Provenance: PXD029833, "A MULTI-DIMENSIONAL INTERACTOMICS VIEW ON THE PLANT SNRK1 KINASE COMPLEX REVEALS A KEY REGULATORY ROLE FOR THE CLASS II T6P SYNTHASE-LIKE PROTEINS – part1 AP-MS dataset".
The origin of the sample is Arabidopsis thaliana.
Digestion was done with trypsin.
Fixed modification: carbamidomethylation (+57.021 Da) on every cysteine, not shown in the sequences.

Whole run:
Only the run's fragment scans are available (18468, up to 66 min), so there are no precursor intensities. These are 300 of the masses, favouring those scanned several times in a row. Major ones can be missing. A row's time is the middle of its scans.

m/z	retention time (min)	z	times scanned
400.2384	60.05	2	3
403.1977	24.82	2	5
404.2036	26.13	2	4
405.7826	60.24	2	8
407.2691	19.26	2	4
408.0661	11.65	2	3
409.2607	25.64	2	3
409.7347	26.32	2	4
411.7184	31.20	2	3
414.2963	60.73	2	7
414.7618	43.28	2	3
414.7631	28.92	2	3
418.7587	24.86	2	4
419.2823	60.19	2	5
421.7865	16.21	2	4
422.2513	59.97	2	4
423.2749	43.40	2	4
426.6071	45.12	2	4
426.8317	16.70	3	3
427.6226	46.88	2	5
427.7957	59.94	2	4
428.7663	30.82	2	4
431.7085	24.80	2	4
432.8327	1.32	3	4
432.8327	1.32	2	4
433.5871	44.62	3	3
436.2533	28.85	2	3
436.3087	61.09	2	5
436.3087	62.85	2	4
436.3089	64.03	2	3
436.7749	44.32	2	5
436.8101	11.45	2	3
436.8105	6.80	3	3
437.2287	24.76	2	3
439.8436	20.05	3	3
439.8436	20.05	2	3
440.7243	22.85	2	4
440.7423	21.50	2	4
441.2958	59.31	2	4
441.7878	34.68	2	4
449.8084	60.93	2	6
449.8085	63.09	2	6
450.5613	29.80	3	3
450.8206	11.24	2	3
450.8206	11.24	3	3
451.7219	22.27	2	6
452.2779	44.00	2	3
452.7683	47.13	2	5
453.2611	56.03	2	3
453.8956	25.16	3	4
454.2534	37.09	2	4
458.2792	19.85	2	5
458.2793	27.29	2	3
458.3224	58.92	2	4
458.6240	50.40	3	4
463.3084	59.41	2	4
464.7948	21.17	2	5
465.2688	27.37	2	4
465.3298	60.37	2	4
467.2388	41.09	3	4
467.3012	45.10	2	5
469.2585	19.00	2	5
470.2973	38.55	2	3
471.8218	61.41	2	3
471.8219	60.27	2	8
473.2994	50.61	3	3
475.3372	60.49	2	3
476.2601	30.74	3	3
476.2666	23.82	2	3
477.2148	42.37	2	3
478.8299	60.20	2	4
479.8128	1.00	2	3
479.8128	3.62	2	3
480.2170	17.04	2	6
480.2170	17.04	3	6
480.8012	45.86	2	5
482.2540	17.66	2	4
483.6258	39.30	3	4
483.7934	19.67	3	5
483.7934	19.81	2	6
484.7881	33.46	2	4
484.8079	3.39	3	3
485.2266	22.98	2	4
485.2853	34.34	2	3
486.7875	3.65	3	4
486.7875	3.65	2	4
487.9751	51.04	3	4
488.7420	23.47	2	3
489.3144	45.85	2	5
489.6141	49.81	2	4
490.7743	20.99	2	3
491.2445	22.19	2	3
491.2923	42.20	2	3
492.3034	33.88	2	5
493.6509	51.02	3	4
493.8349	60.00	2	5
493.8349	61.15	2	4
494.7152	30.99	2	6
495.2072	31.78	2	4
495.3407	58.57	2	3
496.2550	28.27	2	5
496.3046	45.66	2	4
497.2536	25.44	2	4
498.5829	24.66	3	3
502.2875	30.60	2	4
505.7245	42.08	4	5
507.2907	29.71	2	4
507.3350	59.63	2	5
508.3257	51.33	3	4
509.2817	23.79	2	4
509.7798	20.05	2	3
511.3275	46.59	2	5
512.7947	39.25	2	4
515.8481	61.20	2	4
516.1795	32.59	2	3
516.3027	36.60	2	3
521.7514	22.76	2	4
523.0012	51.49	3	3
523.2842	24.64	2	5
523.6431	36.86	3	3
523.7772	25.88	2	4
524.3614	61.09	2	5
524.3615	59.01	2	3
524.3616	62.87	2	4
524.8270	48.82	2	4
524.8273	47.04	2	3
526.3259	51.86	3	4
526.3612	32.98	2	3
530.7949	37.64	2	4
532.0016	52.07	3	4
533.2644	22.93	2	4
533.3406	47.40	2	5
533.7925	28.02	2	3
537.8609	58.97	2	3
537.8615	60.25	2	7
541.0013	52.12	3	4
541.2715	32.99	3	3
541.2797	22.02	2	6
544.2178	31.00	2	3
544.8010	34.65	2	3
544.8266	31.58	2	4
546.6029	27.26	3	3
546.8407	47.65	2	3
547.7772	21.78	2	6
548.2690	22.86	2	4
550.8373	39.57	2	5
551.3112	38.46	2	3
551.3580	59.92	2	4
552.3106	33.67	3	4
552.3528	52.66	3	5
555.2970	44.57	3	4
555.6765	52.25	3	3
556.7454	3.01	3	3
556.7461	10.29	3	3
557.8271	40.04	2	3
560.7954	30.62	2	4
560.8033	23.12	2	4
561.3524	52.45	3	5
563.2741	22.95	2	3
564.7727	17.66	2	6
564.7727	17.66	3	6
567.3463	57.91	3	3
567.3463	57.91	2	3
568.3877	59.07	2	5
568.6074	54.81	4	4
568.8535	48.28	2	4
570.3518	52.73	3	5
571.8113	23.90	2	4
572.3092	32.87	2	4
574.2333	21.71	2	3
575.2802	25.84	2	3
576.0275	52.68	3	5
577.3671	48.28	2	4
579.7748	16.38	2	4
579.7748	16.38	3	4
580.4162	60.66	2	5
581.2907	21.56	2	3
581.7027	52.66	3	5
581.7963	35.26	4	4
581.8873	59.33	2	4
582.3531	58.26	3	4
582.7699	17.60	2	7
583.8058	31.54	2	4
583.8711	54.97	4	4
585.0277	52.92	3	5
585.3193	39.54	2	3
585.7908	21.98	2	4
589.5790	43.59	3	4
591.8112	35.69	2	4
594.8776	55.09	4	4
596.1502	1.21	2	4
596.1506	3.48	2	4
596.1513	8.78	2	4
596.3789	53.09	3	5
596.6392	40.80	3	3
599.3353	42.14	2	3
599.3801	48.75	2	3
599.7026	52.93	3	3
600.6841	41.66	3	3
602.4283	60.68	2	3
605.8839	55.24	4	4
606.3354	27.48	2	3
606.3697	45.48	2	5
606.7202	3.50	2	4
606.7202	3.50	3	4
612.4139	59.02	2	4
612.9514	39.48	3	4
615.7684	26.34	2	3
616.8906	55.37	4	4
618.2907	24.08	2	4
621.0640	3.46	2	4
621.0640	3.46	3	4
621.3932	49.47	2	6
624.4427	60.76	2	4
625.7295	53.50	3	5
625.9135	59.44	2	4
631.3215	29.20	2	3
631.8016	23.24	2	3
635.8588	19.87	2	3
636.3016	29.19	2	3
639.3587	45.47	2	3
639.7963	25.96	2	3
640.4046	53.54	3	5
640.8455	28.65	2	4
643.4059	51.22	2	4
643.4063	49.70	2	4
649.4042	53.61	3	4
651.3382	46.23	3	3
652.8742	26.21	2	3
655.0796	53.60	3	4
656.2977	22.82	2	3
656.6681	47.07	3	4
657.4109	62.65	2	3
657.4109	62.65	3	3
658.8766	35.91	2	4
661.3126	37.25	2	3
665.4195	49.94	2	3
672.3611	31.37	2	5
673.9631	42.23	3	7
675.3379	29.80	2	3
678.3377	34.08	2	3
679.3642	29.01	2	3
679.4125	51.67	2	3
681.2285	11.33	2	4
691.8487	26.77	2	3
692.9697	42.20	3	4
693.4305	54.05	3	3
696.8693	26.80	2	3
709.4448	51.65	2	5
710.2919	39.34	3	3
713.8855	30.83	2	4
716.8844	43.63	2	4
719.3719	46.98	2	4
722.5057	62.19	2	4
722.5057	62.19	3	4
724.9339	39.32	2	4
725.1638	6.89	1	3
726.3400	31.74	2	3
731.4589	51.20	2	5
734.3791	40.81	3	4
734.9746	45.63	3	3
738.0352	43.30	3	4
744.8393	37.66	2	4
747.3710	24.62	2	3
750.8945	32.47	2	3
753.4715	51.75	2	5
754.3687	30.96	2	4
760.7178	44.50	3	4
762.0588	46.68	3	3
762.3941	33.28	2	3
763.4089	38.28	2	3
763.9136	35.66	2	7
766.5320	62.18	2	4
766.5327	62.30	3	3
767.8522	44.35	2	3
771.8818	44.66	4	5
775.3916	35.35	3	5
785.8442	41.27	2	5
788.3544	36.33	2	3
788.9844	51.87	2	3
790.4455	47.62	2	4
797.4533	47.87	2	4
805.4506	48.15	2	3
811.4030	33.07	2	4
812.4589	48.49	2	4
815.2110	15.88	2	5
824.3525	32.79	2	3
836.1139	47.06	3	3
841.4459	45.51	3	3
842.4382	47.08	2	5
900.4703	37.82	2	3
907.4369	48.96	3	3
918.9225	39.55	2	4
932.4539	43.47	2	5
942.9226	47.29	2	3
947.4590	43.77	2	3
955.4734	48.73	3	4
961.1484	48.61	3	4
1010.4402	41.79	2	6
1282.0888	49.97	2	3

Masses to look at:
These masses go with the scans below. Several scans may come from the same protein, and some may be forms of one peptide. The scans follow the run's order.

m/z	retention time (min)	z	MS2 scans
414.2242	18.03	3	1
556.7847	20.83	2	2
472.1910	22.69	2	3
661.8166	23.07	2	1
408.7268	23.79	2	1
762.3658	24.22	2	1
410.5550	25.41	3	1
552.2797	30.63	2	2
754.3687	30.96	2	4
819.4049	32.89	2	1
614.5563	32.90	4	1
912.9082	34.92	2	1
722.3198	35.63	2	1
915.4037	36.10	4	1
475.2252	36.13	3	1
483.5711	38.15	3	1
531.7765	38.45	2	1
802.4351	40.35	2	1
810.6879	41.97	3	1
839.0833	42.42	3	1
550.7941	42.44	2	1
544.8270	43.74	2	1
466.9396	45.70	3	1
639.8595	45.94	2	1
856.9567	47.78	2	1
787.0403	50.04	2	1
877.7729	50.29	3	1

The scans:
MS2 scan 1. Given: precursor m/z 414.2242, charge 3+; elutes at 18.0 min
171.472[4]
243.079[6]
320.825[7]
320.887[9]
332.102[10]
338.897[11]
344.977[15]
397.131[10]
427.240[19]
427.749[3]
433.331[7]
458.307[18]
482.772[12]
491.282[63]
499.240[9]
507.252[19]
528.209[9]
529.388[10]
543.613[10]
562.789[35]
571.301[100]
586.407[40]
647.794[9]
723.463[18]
Annotation:
| m/z | ion |
|---|---|
| 529.39 | y4+ |
| 586.41 | y5+ |
| 723.46 | y6+ |
| 491.28 | y9++ |
| 571.30 | y10++ |
| 482.77 | y9-NH3++ |
| 562.79 | y10-NH3++ |
| 332.10 | CGN internal |
Candidates:
1. VCGNSHGLIRK: 99%

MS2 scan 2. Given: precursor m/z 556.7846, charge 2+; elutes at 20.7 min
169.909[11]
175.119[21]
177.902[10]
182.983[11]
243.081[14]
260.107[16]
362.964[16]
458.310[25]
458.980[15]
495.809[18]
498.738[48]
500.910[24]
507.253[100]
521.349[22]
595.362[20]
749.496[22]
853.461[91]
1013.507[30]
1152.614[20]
Relative to scan 1, this peptide measures about 128.10 Da lighter. Shifted by that mass, divided by the ion's charge: that scan's y5+ to 458.31 (y4+ here), y6+ to 595.36 (y5+ here), y10++ to 507.25 (y9++ here).
Annotation:
| m/z | ion |
|---|---|
| 175.12 | y1+ |
| 458.31 | y4+ |
| 595.36 | y5+ |
| 853.46 | y8+ |
| 1013.51 | y9+ |
| 507.25 | y9++ |
| 260.11 | b2+ |
| 498.74 | y9-NH3++ |
Candidates:
1. VCGNSHGLIR: 99%

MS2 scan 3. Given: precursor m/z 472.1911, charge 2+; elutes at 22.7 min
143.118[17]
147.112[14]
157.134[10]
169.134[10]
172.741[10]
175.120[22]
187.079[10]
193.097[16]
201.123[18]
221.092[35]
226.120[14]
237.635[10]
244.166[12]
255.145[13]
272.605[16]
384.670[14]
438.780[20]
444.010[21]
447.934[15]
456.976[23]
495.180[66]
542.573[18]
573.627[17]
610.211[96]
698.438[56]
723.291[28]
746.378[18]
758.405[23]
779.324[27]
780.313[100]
Annotation:
| m/z | ion |
|---|---|
| 175.12 | y1+ |
| 495.18 | y3+ |
| 610.21 | y4+ |
| 723.29 | y5+ |
| 780.31 | y6+ |
| 221.09 | b2+ |
| 193.10 | a2+ |
Candidates:
1. YGLN[Deamidated]CCR: 99%

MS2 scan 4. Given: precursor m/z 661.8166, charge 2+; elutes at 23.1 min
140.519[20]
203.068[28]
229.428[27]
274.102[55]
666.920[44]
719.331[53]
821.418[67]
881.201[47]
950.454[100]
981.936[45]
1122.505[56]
Annotation:
| m/z | ion |
|---|---|
| 821.42 | y7+ |
| 950.45 | y8+ |
| 203.07 | b2+ |
| 274.10 | b3+ |
Candidates:
1. SDAVEAMESQKK: 90%

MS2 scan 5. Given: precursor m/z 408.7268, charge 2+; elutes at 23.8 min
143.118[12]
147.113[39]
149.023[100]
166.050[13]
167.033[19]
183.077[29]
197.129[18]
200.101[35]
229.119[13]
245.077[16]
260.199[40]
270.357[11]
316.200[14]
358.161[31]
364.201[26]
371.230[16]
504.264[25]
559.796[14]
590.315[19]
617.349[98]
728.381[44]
Annotation:
| m/z | ion |
|---|---|
| 147.11 | y1+ |
| 260.20 | y2+ |
| 504.26 | y4+ |
| 617.35 | y5+ |
| 200.10 | b2+ |
| 371.23 | y3-H2O+ |
| 728.38 | y6-NH3+ |
| 364.20 | y6-H2O++ |
| 183.08 | b2-NH3+ |
| 229.12 | LD internal |
| 245.08 | DE internal |
| 358.16 | LDE internal |
Candidates:
1. AQLDELK: 95%

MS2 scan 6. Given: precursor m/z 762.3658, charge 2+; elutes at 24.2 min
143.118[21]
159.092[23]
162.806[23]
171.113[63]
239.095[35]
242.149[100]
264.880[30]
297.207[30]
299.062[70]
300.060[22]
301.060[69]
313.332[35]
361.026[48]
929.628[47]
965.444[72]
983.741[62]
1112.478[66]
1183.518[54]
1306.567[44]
Annotation:
| m/z | ion |
|---|---|
| 965.44 | y9+ |
| 1112.48 | y10+ |
| 1183.52 | y11+ |
| 171.11 | b2+ |
| 242.15 | b3+ |
| 143.12 | a2+ |
Candidates:
1. AVAVAM[Oxidation]DTTETGDVK: 90%

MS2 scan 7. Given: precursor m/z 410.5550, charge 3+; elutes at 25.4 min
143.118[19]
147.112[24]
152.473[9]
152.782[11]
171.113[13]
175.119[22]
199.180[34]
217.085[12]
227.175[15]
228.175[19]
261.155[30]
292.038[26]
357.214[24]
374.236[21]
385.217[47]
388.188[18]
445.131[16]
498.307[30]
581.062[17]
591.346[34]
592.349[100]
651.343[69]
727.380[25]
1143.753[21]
Annotation:
| m/z | ion |
|---|---|
| 147.11 | y1+ |
| 261.16 | y2+ |
| 374.24 | y3+ |
| 385.22 | b3+ |
| 498.31 | b4+ |
| 727.38 | b6+ |
| 357.21 | y3-NH3+ |
Candidates:
1. LRDLNDEINK: 90%

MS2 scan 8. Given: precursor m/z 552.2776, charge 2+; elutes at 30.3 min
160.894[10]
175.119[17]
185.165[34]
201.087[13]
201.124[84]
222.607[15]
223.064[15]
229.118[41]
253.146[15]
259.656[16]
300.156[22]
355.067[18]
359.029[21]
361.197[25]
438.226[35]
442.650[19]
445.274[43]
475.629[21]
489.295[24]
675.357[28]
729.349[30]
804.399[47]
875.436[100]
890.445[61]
Annotation:
| m/z | ion |
|---|---|
| 175.12 | y1+ |
| 361.20 | y2+ |
| 489.30 | y3+ |
| 675.36 | y5+ |
| 804.40 | y6+ |
| 875.44 | y7+ |
| 438.23 | y7++ |
| 229.12 | b2+ |
| 300.16 | b3+ |
| 201.12 | a2+ |
| 201.09 | AE internal |
Candidates:
1. DLAEADKWR: 99%

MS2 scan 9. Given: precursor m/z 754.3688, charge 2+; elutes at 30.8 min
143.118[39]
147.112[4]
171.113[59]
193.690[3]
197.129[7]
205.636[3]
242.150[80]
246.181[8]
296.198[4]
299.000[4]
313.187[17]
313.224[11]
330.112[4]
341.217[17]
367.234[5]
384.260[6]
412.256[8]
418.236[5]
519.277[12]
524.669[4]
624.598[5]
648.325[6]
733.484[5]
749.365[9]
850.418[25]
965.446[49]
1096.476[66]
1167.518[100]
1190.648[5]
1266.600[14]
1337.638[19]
Compared with scan 6, the neutral mass is about 15.99 Da lighter. Recurring here: that scan's b2+, b3+ and y9+. Moved by the same mass: that scan's y10+ to 1096.48, y11+ to 1167.52.
Annotation:
| m/z | ion |
|---|---|
| 147.11 | y1+ |
| 246.18 | y2+ |
| 418.24 | y4+ |
| 519.28 | y5+ |
| 648.33 | y6+ |
| 749.37 | y7+ |
| 850.42 | y8+ |
| 965.45 | y9+ |
| 1096.48 | y10+ |
| 1167.52 | y11+ |
| 1266.60 | y12+ |
| 1337.64 | y13+ |
| 171.11 | b2+ |
| 242.15 | b3+ |
| 341.22 | b4+ |
| 412.26 | b5+ |
| 143.12 | a2+ |
| 313.22 | a4+ |
| 384.26 | a5+ |
Candidates:
1. AVAVAMDTTETGDVK: 99%

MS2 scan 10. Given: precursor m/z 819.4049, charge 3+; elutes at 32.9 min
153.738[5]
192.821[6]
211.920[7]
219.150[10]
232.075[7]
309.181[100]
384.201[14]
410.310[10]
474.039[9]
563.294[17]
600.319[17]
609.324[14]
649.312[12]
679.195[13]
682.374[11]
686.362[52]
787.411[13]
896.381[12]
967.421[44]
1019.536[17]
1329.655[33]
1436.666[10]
Annotation:
| m/z | ion |
|---|---|
| 649.31 | y6+ |
| 896.38 | y8+ |
| 967.42 | y9+ |
| 1436.67 | y14+ |
| 384.20 | b3+ |
| 682.37 | b6+ |
| 1019.54 | b9+ |
| 609.32 | b11++ |
| 600.32 | b11-H2O++ |
| 686.36 | b13-H2O++ |
| 219.15 | a2+ |
| 232.08 | AC internal |
Candidates:
1. FVHAQVIHSPTATVACSASSQEK isolated at M+1: 90%

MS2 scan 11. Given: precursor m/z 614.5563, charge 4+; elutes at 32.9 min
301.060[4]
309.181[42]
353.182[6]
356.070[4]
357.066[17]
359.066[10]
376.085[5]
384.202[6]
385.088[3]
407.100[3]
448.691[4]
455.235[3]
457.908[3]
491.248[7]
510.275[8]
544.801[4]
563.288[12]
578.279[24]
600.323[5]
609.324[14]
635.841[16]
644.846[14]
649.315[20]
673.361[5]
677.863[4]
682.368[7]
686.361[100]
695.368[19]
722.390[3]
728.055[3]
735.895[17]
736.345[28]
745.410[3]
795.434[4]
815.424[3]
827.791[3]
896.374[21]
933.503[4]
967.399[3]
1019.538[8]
Annotation:
| m/z | ion |
|---|---|
| 491.25 | y4+ |
| 578.28 | y5+ |
| 649.32 | y6+ |
| 736.35 | y7+ |
| 896.37 | y8+ |
| 448.69 | y8++ |
| 967.40 | y9+ |
| 384.20 | b3+ |
| 455.24 | b4+ |
| 682.37 | b6+ |
| 1019.54 | b9+ |
| 510.28 | b9++ |
| 609.32 | b11++ |
| 644.85 | b12++ |
| 695.37 | b13++ |
| 600.32 | b11-H2O++ |
| 635.84 | b12-H2O++ |
| 686.36 | b13-H2O++ |
| 735.90 | b14-H2O++ |
Candidates:
1. FVHAQVIHSPTATVACSASSQEK: 99%

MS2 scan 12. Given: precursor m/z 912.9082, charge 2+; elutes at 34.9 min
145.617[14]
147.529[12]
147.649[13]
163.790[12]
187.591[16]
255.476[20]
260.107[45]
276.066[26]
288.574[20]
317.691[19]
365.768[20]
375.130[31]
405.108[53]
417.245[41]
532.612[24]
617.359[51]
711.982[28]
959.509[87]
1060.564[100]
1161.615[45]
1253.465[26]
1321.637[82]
Annotation:
| m/z | ion |
|---|---|
| 417.25 | y3+ |
| 617.36 | y5+ |
| 959.51 | y9+ |
| 1060.56 | y10+ |
| 1161.62 | y11+ |
| 1321.64 | y12+ |
| 260.11 | b2+ |
| 375.13 | b3+ |
| 276.07 | CD internal |
| 405.11 | CDE internal |
Candidates:
1. VCDECTTGDVATVELR: 99%

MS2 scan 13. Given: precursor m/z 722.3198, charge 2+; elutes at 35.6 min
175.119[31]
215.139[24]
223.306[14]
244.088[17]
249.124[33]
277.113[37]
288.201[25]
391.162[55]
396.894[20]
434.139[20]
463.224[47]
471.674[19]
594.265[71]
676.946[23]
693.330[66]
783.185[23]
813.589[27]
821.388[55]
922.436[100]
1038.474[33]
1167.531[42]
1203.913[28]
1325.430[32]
Annotation:
| m/z | ion |
|---|---|
| 175.12 | y1+ |
| 463.22 | y5+ |
| 594.27 | y6+ |
| 693.33 | y7+ |
| 821.39 | y8+ |
| 922.44 | y9+ |
| 1167.53 | y11+ |
| 277.11 | b2+ |
| 391.16 | b3+ |
| 249.12 | a2+ |
Candidates:
1. FENMTQVMGGSSR: 99%

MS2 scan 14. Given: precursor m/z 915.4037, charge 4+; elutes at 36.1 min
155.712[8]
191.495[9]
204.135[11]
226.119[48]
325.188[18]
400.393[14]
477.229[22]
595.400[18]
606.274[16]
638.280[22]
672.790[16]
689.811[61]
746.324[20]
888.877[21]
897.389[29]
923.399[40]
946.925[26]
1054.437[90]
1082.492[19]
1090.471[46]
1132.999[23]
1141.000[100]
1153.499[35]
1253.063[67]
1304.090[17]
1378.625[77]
Annotation:
| m/z | ion |
|---|---|
| 204.14 | y2+ |
| 477.23 | y5+ |
| 606.27 | y6+ |
| 923.40 | y9+ |
| 1054.44 | y10+ |
| 1153.50 | y11+ |
| 1378.63 | y13+ |
| 689.81 | y13++ |
| 638.28 | b11++ |
| 746.32 | b13++ |
| 897.39 | b16++ |
| 946.93 | b17++ |
| 1090.47 | b20++ |
| 1141.00 | b21++ |
| 226.12 | b2-NH3+ |
| 672.79 | b12-H2O++ |
| 888.88 | b16-NH3++ |
| 325.19 | PQV internal |
Candidates:
1. KNRDEEASMDVSESQSVSEATPQVMDTTETGDGK: 90%

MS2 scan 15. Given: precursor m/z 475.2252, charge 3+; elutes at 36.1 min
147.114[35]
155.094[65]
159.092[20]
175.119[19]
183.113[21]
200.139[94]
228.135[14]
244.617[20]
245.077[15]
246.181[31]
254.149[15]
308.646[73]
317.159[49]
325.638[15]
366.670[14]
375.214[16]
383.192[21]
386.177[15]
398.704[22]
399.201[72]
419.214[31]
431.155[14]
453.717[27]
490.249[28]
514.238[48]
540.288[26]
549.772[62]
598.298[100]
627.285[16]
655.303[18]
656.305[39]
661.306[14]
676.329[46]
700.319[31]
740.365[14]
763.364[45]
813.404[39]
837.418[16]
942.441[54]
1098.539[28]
Annotation:
| m/z | ion |
|---|---|
| 147.11 | y1+ |
| 246.18 | y2+ |
| 490.25 | y4+ |
| 676.33 | y5+ |
| 763.36 | y6+ |
| 655.30 | y10++ |
| 386.18 | b4+ |
| 514.24 | b5+ |
| 661.31 | b6+ |
| 431.16 | WDE internal |
| 159.09 | immonium W |
Candidates:
1. GGRDQFSWDEVK: 99%

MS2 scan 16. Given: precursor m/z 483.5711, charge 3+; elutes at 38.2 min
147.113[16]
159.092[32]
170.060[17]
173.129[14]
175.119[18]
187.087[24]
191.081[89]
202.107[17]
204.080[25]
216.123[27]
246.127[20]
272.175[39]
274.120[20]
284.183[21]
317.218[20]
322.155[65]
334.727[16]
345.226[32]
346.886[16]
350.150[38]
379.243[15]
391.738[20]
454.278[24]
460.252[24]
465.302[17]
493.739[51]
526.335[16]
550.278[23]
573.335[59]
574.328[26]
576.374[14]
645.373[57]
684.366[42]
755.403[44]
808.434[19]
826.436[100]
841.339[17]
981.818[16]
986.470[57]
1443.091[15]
Annotation:
| m/z | ion |
|---|---|
| 147.11 | y1+ |
| 317.22 | y3+ |
| 454.28 | y4+ |
| 684.37 | y6+ |
| 755.40 | y7+ |
| 826.44 | y8+ |
| 986.47 | y9+ |
| 493.74 | y9++ |
| 550.28 | y10++ |
| 350.15 | b2+ |
| 808.43 | y8-H2O+ |
| 322.16 | a2+ |
| 246.13 | LC-CO internal |
| 274.12 | LC internal |
| 159.09 | immonium W |
Candidates:
1. YWLCAATEHGIK: 99%

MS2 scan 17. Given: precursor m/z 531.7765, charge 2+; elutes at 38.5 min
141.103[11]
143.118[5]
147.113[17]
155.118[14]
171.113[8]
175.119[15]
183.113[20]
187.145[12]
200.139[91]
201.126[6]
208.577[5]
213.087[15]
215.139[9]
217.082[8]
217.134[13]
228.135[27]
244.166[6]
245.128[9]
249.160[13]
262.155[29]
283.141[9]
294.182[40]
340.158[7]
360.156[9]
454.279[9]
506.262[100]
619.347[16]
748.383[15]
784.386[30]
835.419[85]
Annotation:
| m/z | ion |
|---|---|
| 147.11 | y1+ |
| 294.18 | y2+ |
| 506.26 | y4+ |
| 619.35 | y5+ |
| 748.38 | y6+ |
| 835.42 | y7+ |
| 228.14 | b2+ |
| 200.14 | a2+ |
| 183.11 | LS-H2O internal |
| 201.13 | LS internal |
| 213.09 | PD internal |
| 217.08 | SE internal |
| 360.16 | PDF internal |
Candidates:
1. NLSEIPDFK: 99%

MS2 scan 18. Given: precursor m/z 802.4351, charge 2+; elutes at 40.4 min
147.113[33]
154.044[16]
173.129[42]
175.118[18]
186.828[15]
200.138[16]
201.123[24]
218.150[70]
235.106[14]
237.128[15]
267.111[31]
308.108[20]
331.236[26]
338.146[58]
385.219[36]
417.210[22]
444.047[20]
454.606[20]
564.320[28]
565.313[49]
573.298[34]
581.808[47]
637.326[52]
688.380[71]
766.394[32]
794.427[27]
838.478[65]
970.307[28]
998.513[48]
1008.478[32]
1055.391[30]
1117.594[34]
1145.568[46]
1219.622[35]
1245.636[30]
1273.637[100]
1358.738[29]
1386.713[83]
Annotation:
| m/z | ion |
|---|---|
| 147.11 | y1+ |
| 218.15 | y2+ |
| 331.24 | y3+ |
| 766.39 | y6+ |
| 688.38 | y12++ |
| 385.22 | b3+ |
| 838.48 | b8+ |
| 998.51 | b9+ |
| 1145.57 | b10+ |
| 573.30 | b10++ |
| 1273.64 | b11+ |
| 637.33 | b11++ |
| 1386.71 | b12+ |
| 200.14 | y2-H2O+ |
| 1358.74 | y12-NH3+ |
| 201.12 | a2+ |
| 1245.64 | a11+ |
| 308.11 | CF internal |
Candidates:
1. IDRPSGIVCFQIAK: 99%

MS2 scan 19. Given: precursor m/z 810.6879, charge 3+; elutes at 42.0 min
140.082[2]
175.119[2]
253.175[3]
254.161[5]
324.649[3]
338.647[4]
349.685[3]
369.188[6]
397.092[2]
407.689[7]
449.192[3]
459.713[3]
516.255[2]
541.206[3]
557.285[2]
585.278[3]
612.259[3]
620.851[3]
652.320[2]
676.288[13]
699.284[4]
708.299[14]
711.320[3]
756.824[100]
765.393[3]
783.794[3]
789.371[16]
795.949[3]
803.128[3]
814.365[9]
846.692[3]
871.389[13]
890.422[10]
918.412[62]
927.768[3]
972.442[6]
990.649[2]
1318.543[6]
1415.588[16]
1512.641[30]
Annotation: none made
Candidates: unidentified

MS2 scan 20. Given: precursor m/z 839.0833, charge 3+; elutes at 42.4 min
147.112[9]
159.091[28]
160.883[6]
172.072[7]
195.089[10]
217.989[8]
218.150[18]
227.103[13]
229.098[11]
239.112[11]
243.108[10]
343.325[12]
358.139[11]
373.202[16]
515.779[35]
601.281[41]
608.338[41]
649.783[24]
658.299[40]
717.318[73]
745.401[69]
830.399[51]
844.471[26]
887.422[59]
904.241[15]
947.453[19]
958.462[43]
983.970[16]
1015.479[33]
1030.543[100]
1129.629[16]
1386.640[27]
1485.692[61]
Annotation:
| m/z | ion |
|---|---|
| 147.11 | y1+ |
| 218.15 | y2+ |
| 608.34 | y6+ |
| 745.40 | y7+ |
| 373.20 | y7++ |
| 844.47 | y8+ |
| 1030.54 | y9+ |
| 515.78 | y9++ |
| 1129.63 | y10+ |
| 717.32 | b7+ |
| 830.40 | b8+ |
| 887.42 | b9+ |
| 958.46 | b10+ |
| 1015.48 | b11+ |
| 658.30 | b14++ |
| 1386.64 | b15+ |
| 1485.69 | b16+ |
| 649.78 | b14-NH3++ |
| 172.07 | GN internal |
| 195.09 | HG internal |
| 243.11 | AGN internal |
| 159.09 | immonium W |
Candidates:
1. RGSTAEDLGAGNADAVWVHGLGYAK: 99%

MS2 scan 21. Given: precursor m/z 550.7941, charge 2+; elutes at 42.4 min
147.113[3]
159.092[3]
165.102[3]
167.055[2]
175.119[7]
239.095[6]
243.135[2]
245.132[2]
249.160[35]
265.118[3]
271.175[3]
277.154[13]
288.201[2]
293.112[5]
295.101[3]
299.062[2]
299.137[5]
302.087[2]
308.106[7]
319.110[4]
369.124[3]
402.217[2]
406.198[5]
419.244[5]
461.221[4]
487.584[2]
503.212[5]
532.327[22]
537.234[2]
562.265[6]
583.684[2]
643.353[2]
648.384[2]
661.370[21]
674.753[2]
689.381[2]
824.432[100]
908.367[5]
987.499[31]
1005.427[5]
Annotation:
| m/z | ion |
|---|---|
| 175.12 | y1+ |
| 288.20 | y2+ |
| 419.24 | y3+ |
| 532.33 | y4+ |
| 661.37 | y5+ |
| 824.43 | y6+ |
| 987.50 | y7+ |
| 277.15 | b2+ |
| 271.18 | y2-NH3+ |
| 402.22 | y3-NH3+ |
| 643.35 | y5-H2O+ |
| 249.16 | a2+ |
| 243.14 | EL internal |
| 245.13 | LM internal |
| 265.12 | YE-CO internal |
| 293.11 | YE internal |
| 406.20 | YEL internal |
| 537.23 | YELM internal |
Candidates:
1. IYYELMIR: 99%

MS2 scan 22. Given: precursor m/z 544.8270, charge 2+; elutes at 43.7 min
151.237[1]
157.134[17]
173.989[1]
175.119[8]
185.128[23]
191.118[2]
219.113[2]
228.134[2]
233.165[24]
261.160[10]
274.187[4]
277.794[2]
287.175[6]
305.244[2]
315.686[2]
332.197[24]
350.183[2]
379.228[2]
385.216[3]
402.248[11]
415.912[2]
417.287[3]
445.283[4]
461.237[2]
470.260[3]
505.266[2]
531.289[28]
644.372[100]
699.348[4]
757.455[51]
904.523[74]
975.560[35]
Annotation:
| m/z | ion |
|---|---|
| 175.12 | y1+ |
| 274.19 | y2+ |
| 402.25 | y3+ |
| 531.29 | y4+ |
| 644.37 | y5+ |
| 757.46 | y6+ |
| 379.23 | y6++ |
| 904.52 | y7+ |
| 975.56 | y8+ |
| 185.13 | b2+ |
| 332.20 | b3+ |
| 445.28 | b4+ |
| 385.22 | y3-NH3+ |
| 157.13 | a2+ |
| 417.29 | a4+ |
| 191.12 | AF-CO internal |
| 219.11 | AF internal |
| 228.13 | QV internal |
| 233.17 | FI-CO internal |
| 261.16 | FI internal |
| 470.26 | LEQV internal |
Candidates:
1. IAFILEQVR: 99%

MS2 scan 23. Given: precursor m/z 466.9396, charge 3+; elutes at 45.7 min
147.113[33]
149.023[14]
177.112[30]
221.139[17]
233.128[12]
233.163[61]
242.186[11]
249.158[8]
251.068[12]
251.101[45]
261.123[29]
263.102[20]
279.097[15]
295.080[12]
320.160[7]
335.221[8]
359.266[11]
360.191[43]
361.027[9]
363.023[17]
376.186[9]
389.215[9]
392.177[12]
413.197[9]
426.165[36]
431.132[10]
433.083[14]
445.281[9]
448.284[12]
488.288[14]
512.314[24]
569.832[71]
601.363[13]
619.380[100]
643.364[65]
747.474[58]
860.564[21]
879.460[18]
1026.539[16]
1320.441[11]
Annotation:
| m/z | ion |
|---|---|
| 147.11 | y1+ |
| 359.27 | y3+ |
| 619.38 | y5+ |
| 747.47 | y6+ |
| 860.56 | y7+ |
| 512.31 | y8++ |
| 569.83 | y9++ |
| 643.36 | y10++ |
| 376.19 | b3+ |
| 242.19 | y2-H2O+ |
| 233.16 | a2+ |
| 233.13 | PY-CO internal |
| 251.10 | DY-CO internal |
| 261.12 | PY internal |
| 263.10 | FD internal |
| 279.10 | DY internal |
| 360.19 | PYV internal |
| 389.22 | KPY internal |
| 426.17 | FDY internal |
| 488.29 | KPYV internal |
Candidates:
1. LFDYLKPYVLK: 99%

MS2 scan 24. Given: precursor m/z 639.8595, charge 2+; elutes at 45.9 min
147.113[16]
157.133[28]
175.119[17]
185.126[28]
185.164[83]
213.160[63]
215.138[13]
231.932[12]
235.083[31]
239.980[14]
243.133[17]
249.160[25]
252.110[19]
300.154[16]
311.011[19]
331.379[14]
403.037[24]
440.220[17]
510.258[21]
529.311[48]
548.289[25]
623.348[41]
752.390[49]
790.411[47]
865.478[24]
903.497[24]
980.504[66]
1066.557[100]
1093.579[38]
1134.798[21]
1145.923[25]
Annotation:
| m/z | ion |
|---|---|
| 147.11 | y1+ |
| 548.29 | y4+ |
| 790.41 | y6+ |
| 903.50 | y7+ |
| 1066.56 | y8+ |
| 213.16 | b2+ |
| 185.16 | a2+ |
Candidates:
1. IVYLLECLQK: 95%
Probably mixed in: LALDLEIATYR, charge 2, m/z 639.36; its peaks: y1+ 175.12, b2+ 185.13, y5+ 623.35, y6+ 752.39, y7+ 865.48, y8+ 980.50

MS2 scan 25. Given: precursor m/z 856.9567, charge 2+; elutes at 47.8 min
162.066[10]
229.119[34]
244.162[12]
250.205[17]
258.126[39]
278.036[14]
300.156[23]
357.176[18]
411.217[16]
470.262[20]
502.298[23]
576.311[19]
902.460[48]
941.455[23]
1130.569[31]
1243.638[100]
Annotation:
| m/z | ion |
|---|---|
| 502.30 | y5+ |
| 902.46 | y9+ |
| 1130.57 | y11+ |
| 229.12 | b2+ |
| 300.16 | b3+ |
| 470.26 | b5+ |
| 357.18 | DAAV internal |
Candidates:
1. LDAAVLDLVADDGQGIK: 90%

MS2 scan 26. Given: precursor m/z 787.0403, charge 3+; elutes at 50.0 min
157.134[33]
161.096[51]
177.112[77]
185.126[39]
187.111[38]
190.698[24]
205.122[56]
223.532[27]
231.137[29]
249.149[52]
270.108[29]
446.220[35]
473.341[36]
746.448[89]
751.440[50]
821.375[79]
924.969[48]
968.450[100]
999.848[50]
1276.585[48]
Annotation:
| m/z | ion |
|---|---|
| 821.38 | y7+ |
| 968.45 | y8+ |
| 1276.59 | b11+ |
Candidates:
1. GAMPDRECFVLLFESCANLK isolated at M+2: 60%

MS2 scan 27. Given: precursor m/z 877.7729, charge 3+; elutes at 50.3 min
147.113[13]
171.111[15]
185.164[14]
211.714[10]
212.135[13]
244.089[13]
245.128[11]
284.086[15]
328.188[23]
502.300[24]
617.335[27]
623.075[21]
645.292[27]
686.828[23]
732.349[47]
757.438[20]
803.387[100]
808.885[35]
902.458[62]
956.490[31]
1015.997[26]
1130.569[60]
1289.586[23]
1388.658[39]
Relative to scan 25, the neutral mass is about 918.40 Da heavier. Recurring here: scan 25's y5+, y9+ and y11+. Shifted by that mass: scan 25's b5+ to 1388.66 (b14+ here).
Annotation:
| m/z | ion |
|---|---|
| 147.11 | y1+ |
| 502.30 | y5+ |
| 732.35 | y7+ |
| 803.39 | y8+ |
| 902.46 | y9+ |
| 1130.57 | y11+ |
| 1289.59 | b13+ |
| 645.29 | b13++ |
| 1388.66 | b14+ |
| 808.89 | b16++ |
| 284.09 | b3-NH3+ |
| 171.11 | AV internal |
| 328.19 | VLD internal |
Candidates:
1. GNEGFGSNRLDAAVLDLVADDGQGIK: 90%

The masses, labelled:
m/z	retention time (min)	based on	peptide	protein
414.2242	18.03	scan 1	VCGNSHGLIRK	RPS29A
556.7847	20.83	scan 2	VCGNSHGLIR	RPS29A
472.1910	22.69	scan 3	YGLN[Deamidated]CCR	RPS29A
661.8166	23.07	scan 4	SDAVEAMESQKK	At2g21870
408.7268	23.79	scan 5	AQLDELK	At2g21870
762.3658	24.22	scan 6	AVAVAM[Oxidation]DTTETGDVK	Uncharacterized protein (A0A178V2S0)
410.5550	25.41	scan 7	LRDLNDEINK	hypothetical protein (A0A384KQ28)
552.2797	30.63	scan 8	DLAEADKWR	hypothetical protein (A0A384KQ28)
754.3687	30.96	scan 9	AVAVAMDTTETGDVK	Uncharacterized protein (A0A178V2S0)
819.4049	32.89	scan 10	FVHAQVIHSPTATVACSASSQEK isolated at M+1	At5g27820 (Q8LDK5)
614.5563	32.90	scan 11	FVHAQVIHSPTATVACSASSQEK	At5g27820 (Q8LDK5)
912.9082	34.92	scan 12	VCDECTTGDVATVELR	SSU1
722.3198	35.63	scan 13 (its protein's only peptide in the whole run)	FENMTQVMGGSSR	TON1B (rests on one peptide)
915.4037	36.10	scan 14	KNRDEEASMDVSESQSVSEATPQVMDTTETGDGK	Uncharacterized protein (A0A178V2S0)
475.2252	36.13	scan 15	GGRDQFSWDEVK	hypothetical protein (A0A384L4L6)
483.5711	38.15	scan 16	YWLCAATEHGIK	RACK1A
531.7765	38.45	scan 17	NLSEIPDFK	RPN5A
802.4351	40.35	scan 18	IDRPSGIVCFQIAK	RPN5A
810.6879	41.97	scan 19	no label	-
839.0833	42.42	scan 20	RGSTAEDLGAGNADAVWVHGLGYAK	hypothetical protein (A0A384L4L6)
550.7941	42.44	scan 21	IYYELMIR	RPN5A (or a close relative)
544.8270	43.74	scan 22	IAFILEQVR	RPN5A (or a close relative)
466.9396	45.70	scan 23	LFDYLKPYVLK	At5g27820 (Q8LDK5)
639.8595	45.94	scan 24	IVYLLECLQK	RH35 (or a close relative)
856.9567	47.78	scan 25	LDAAVLDLVADDGQGIK	RH29
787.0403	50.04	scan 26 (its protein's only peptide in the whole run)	GAMPDRECFVLLFESCANLK isolated at M+2 (uncertain)	PCMP-H66, if the peptide is right (rests on one peptide)
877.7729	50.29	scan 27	GNEGFGSNRLDAAVLDLVADDGQGIK	RH29

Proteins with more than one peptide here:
- Scans 1, 2 and 3: 3 peptides of Small ribosomal subunit protein uS14z/uS14y/uS14x (RPS29A, Q680P8). These scans cover residues 23-40 of its 56 residues.
- Scans 4 and 5: 2 peptides of Probable ATP synthase 24 kDa subunit, mitochondrial (At2g21870, Q9SJ12). These scans cover residues 201-219 of its 240 residues.
- Scans 6, 9 and 14: 2 peptides of Uncharacterized protein (At4g27380, A0A178V2S0). These scans cover residues 8-41 and 69-83 of its 156 residues.
- Scans 7 and 8: 2 peptides of hypothetical protein (At3g18790, A0A384KQ28). These scans cover residues 39-47 and 71-80 of its 300 residues.
- Scans 10, 11 and 23: 2 peptides of At5g27820 (At5g27820, Q8LDK5). These scans cover residues 12-22 and 29-51 of its 114 residues.
- Scans 15 and 20: 2 peptides of hypothetical protein (At3g52220, A0A384L4L6). These scans cover residues 11-22 and 110-134 of its 237 residues.
- Scans 17, 18, 21 and 22: 4 peptides of 26S proteasome non-ATPase regulatory subunit 12 homolog A (RPN5A, Q9FIB6). These scans cover residues 150-158, 215-222, 285-293 and 389-402 of its 442 residues. 2 of the peptides could also come from a close relative.
- Scans 25 and 27: 2 peptides of Putative DEAD-box ATP-dependent RNA helicase 29 (RH29, O49289). These scans cover residues 623-648 of its 845 residues.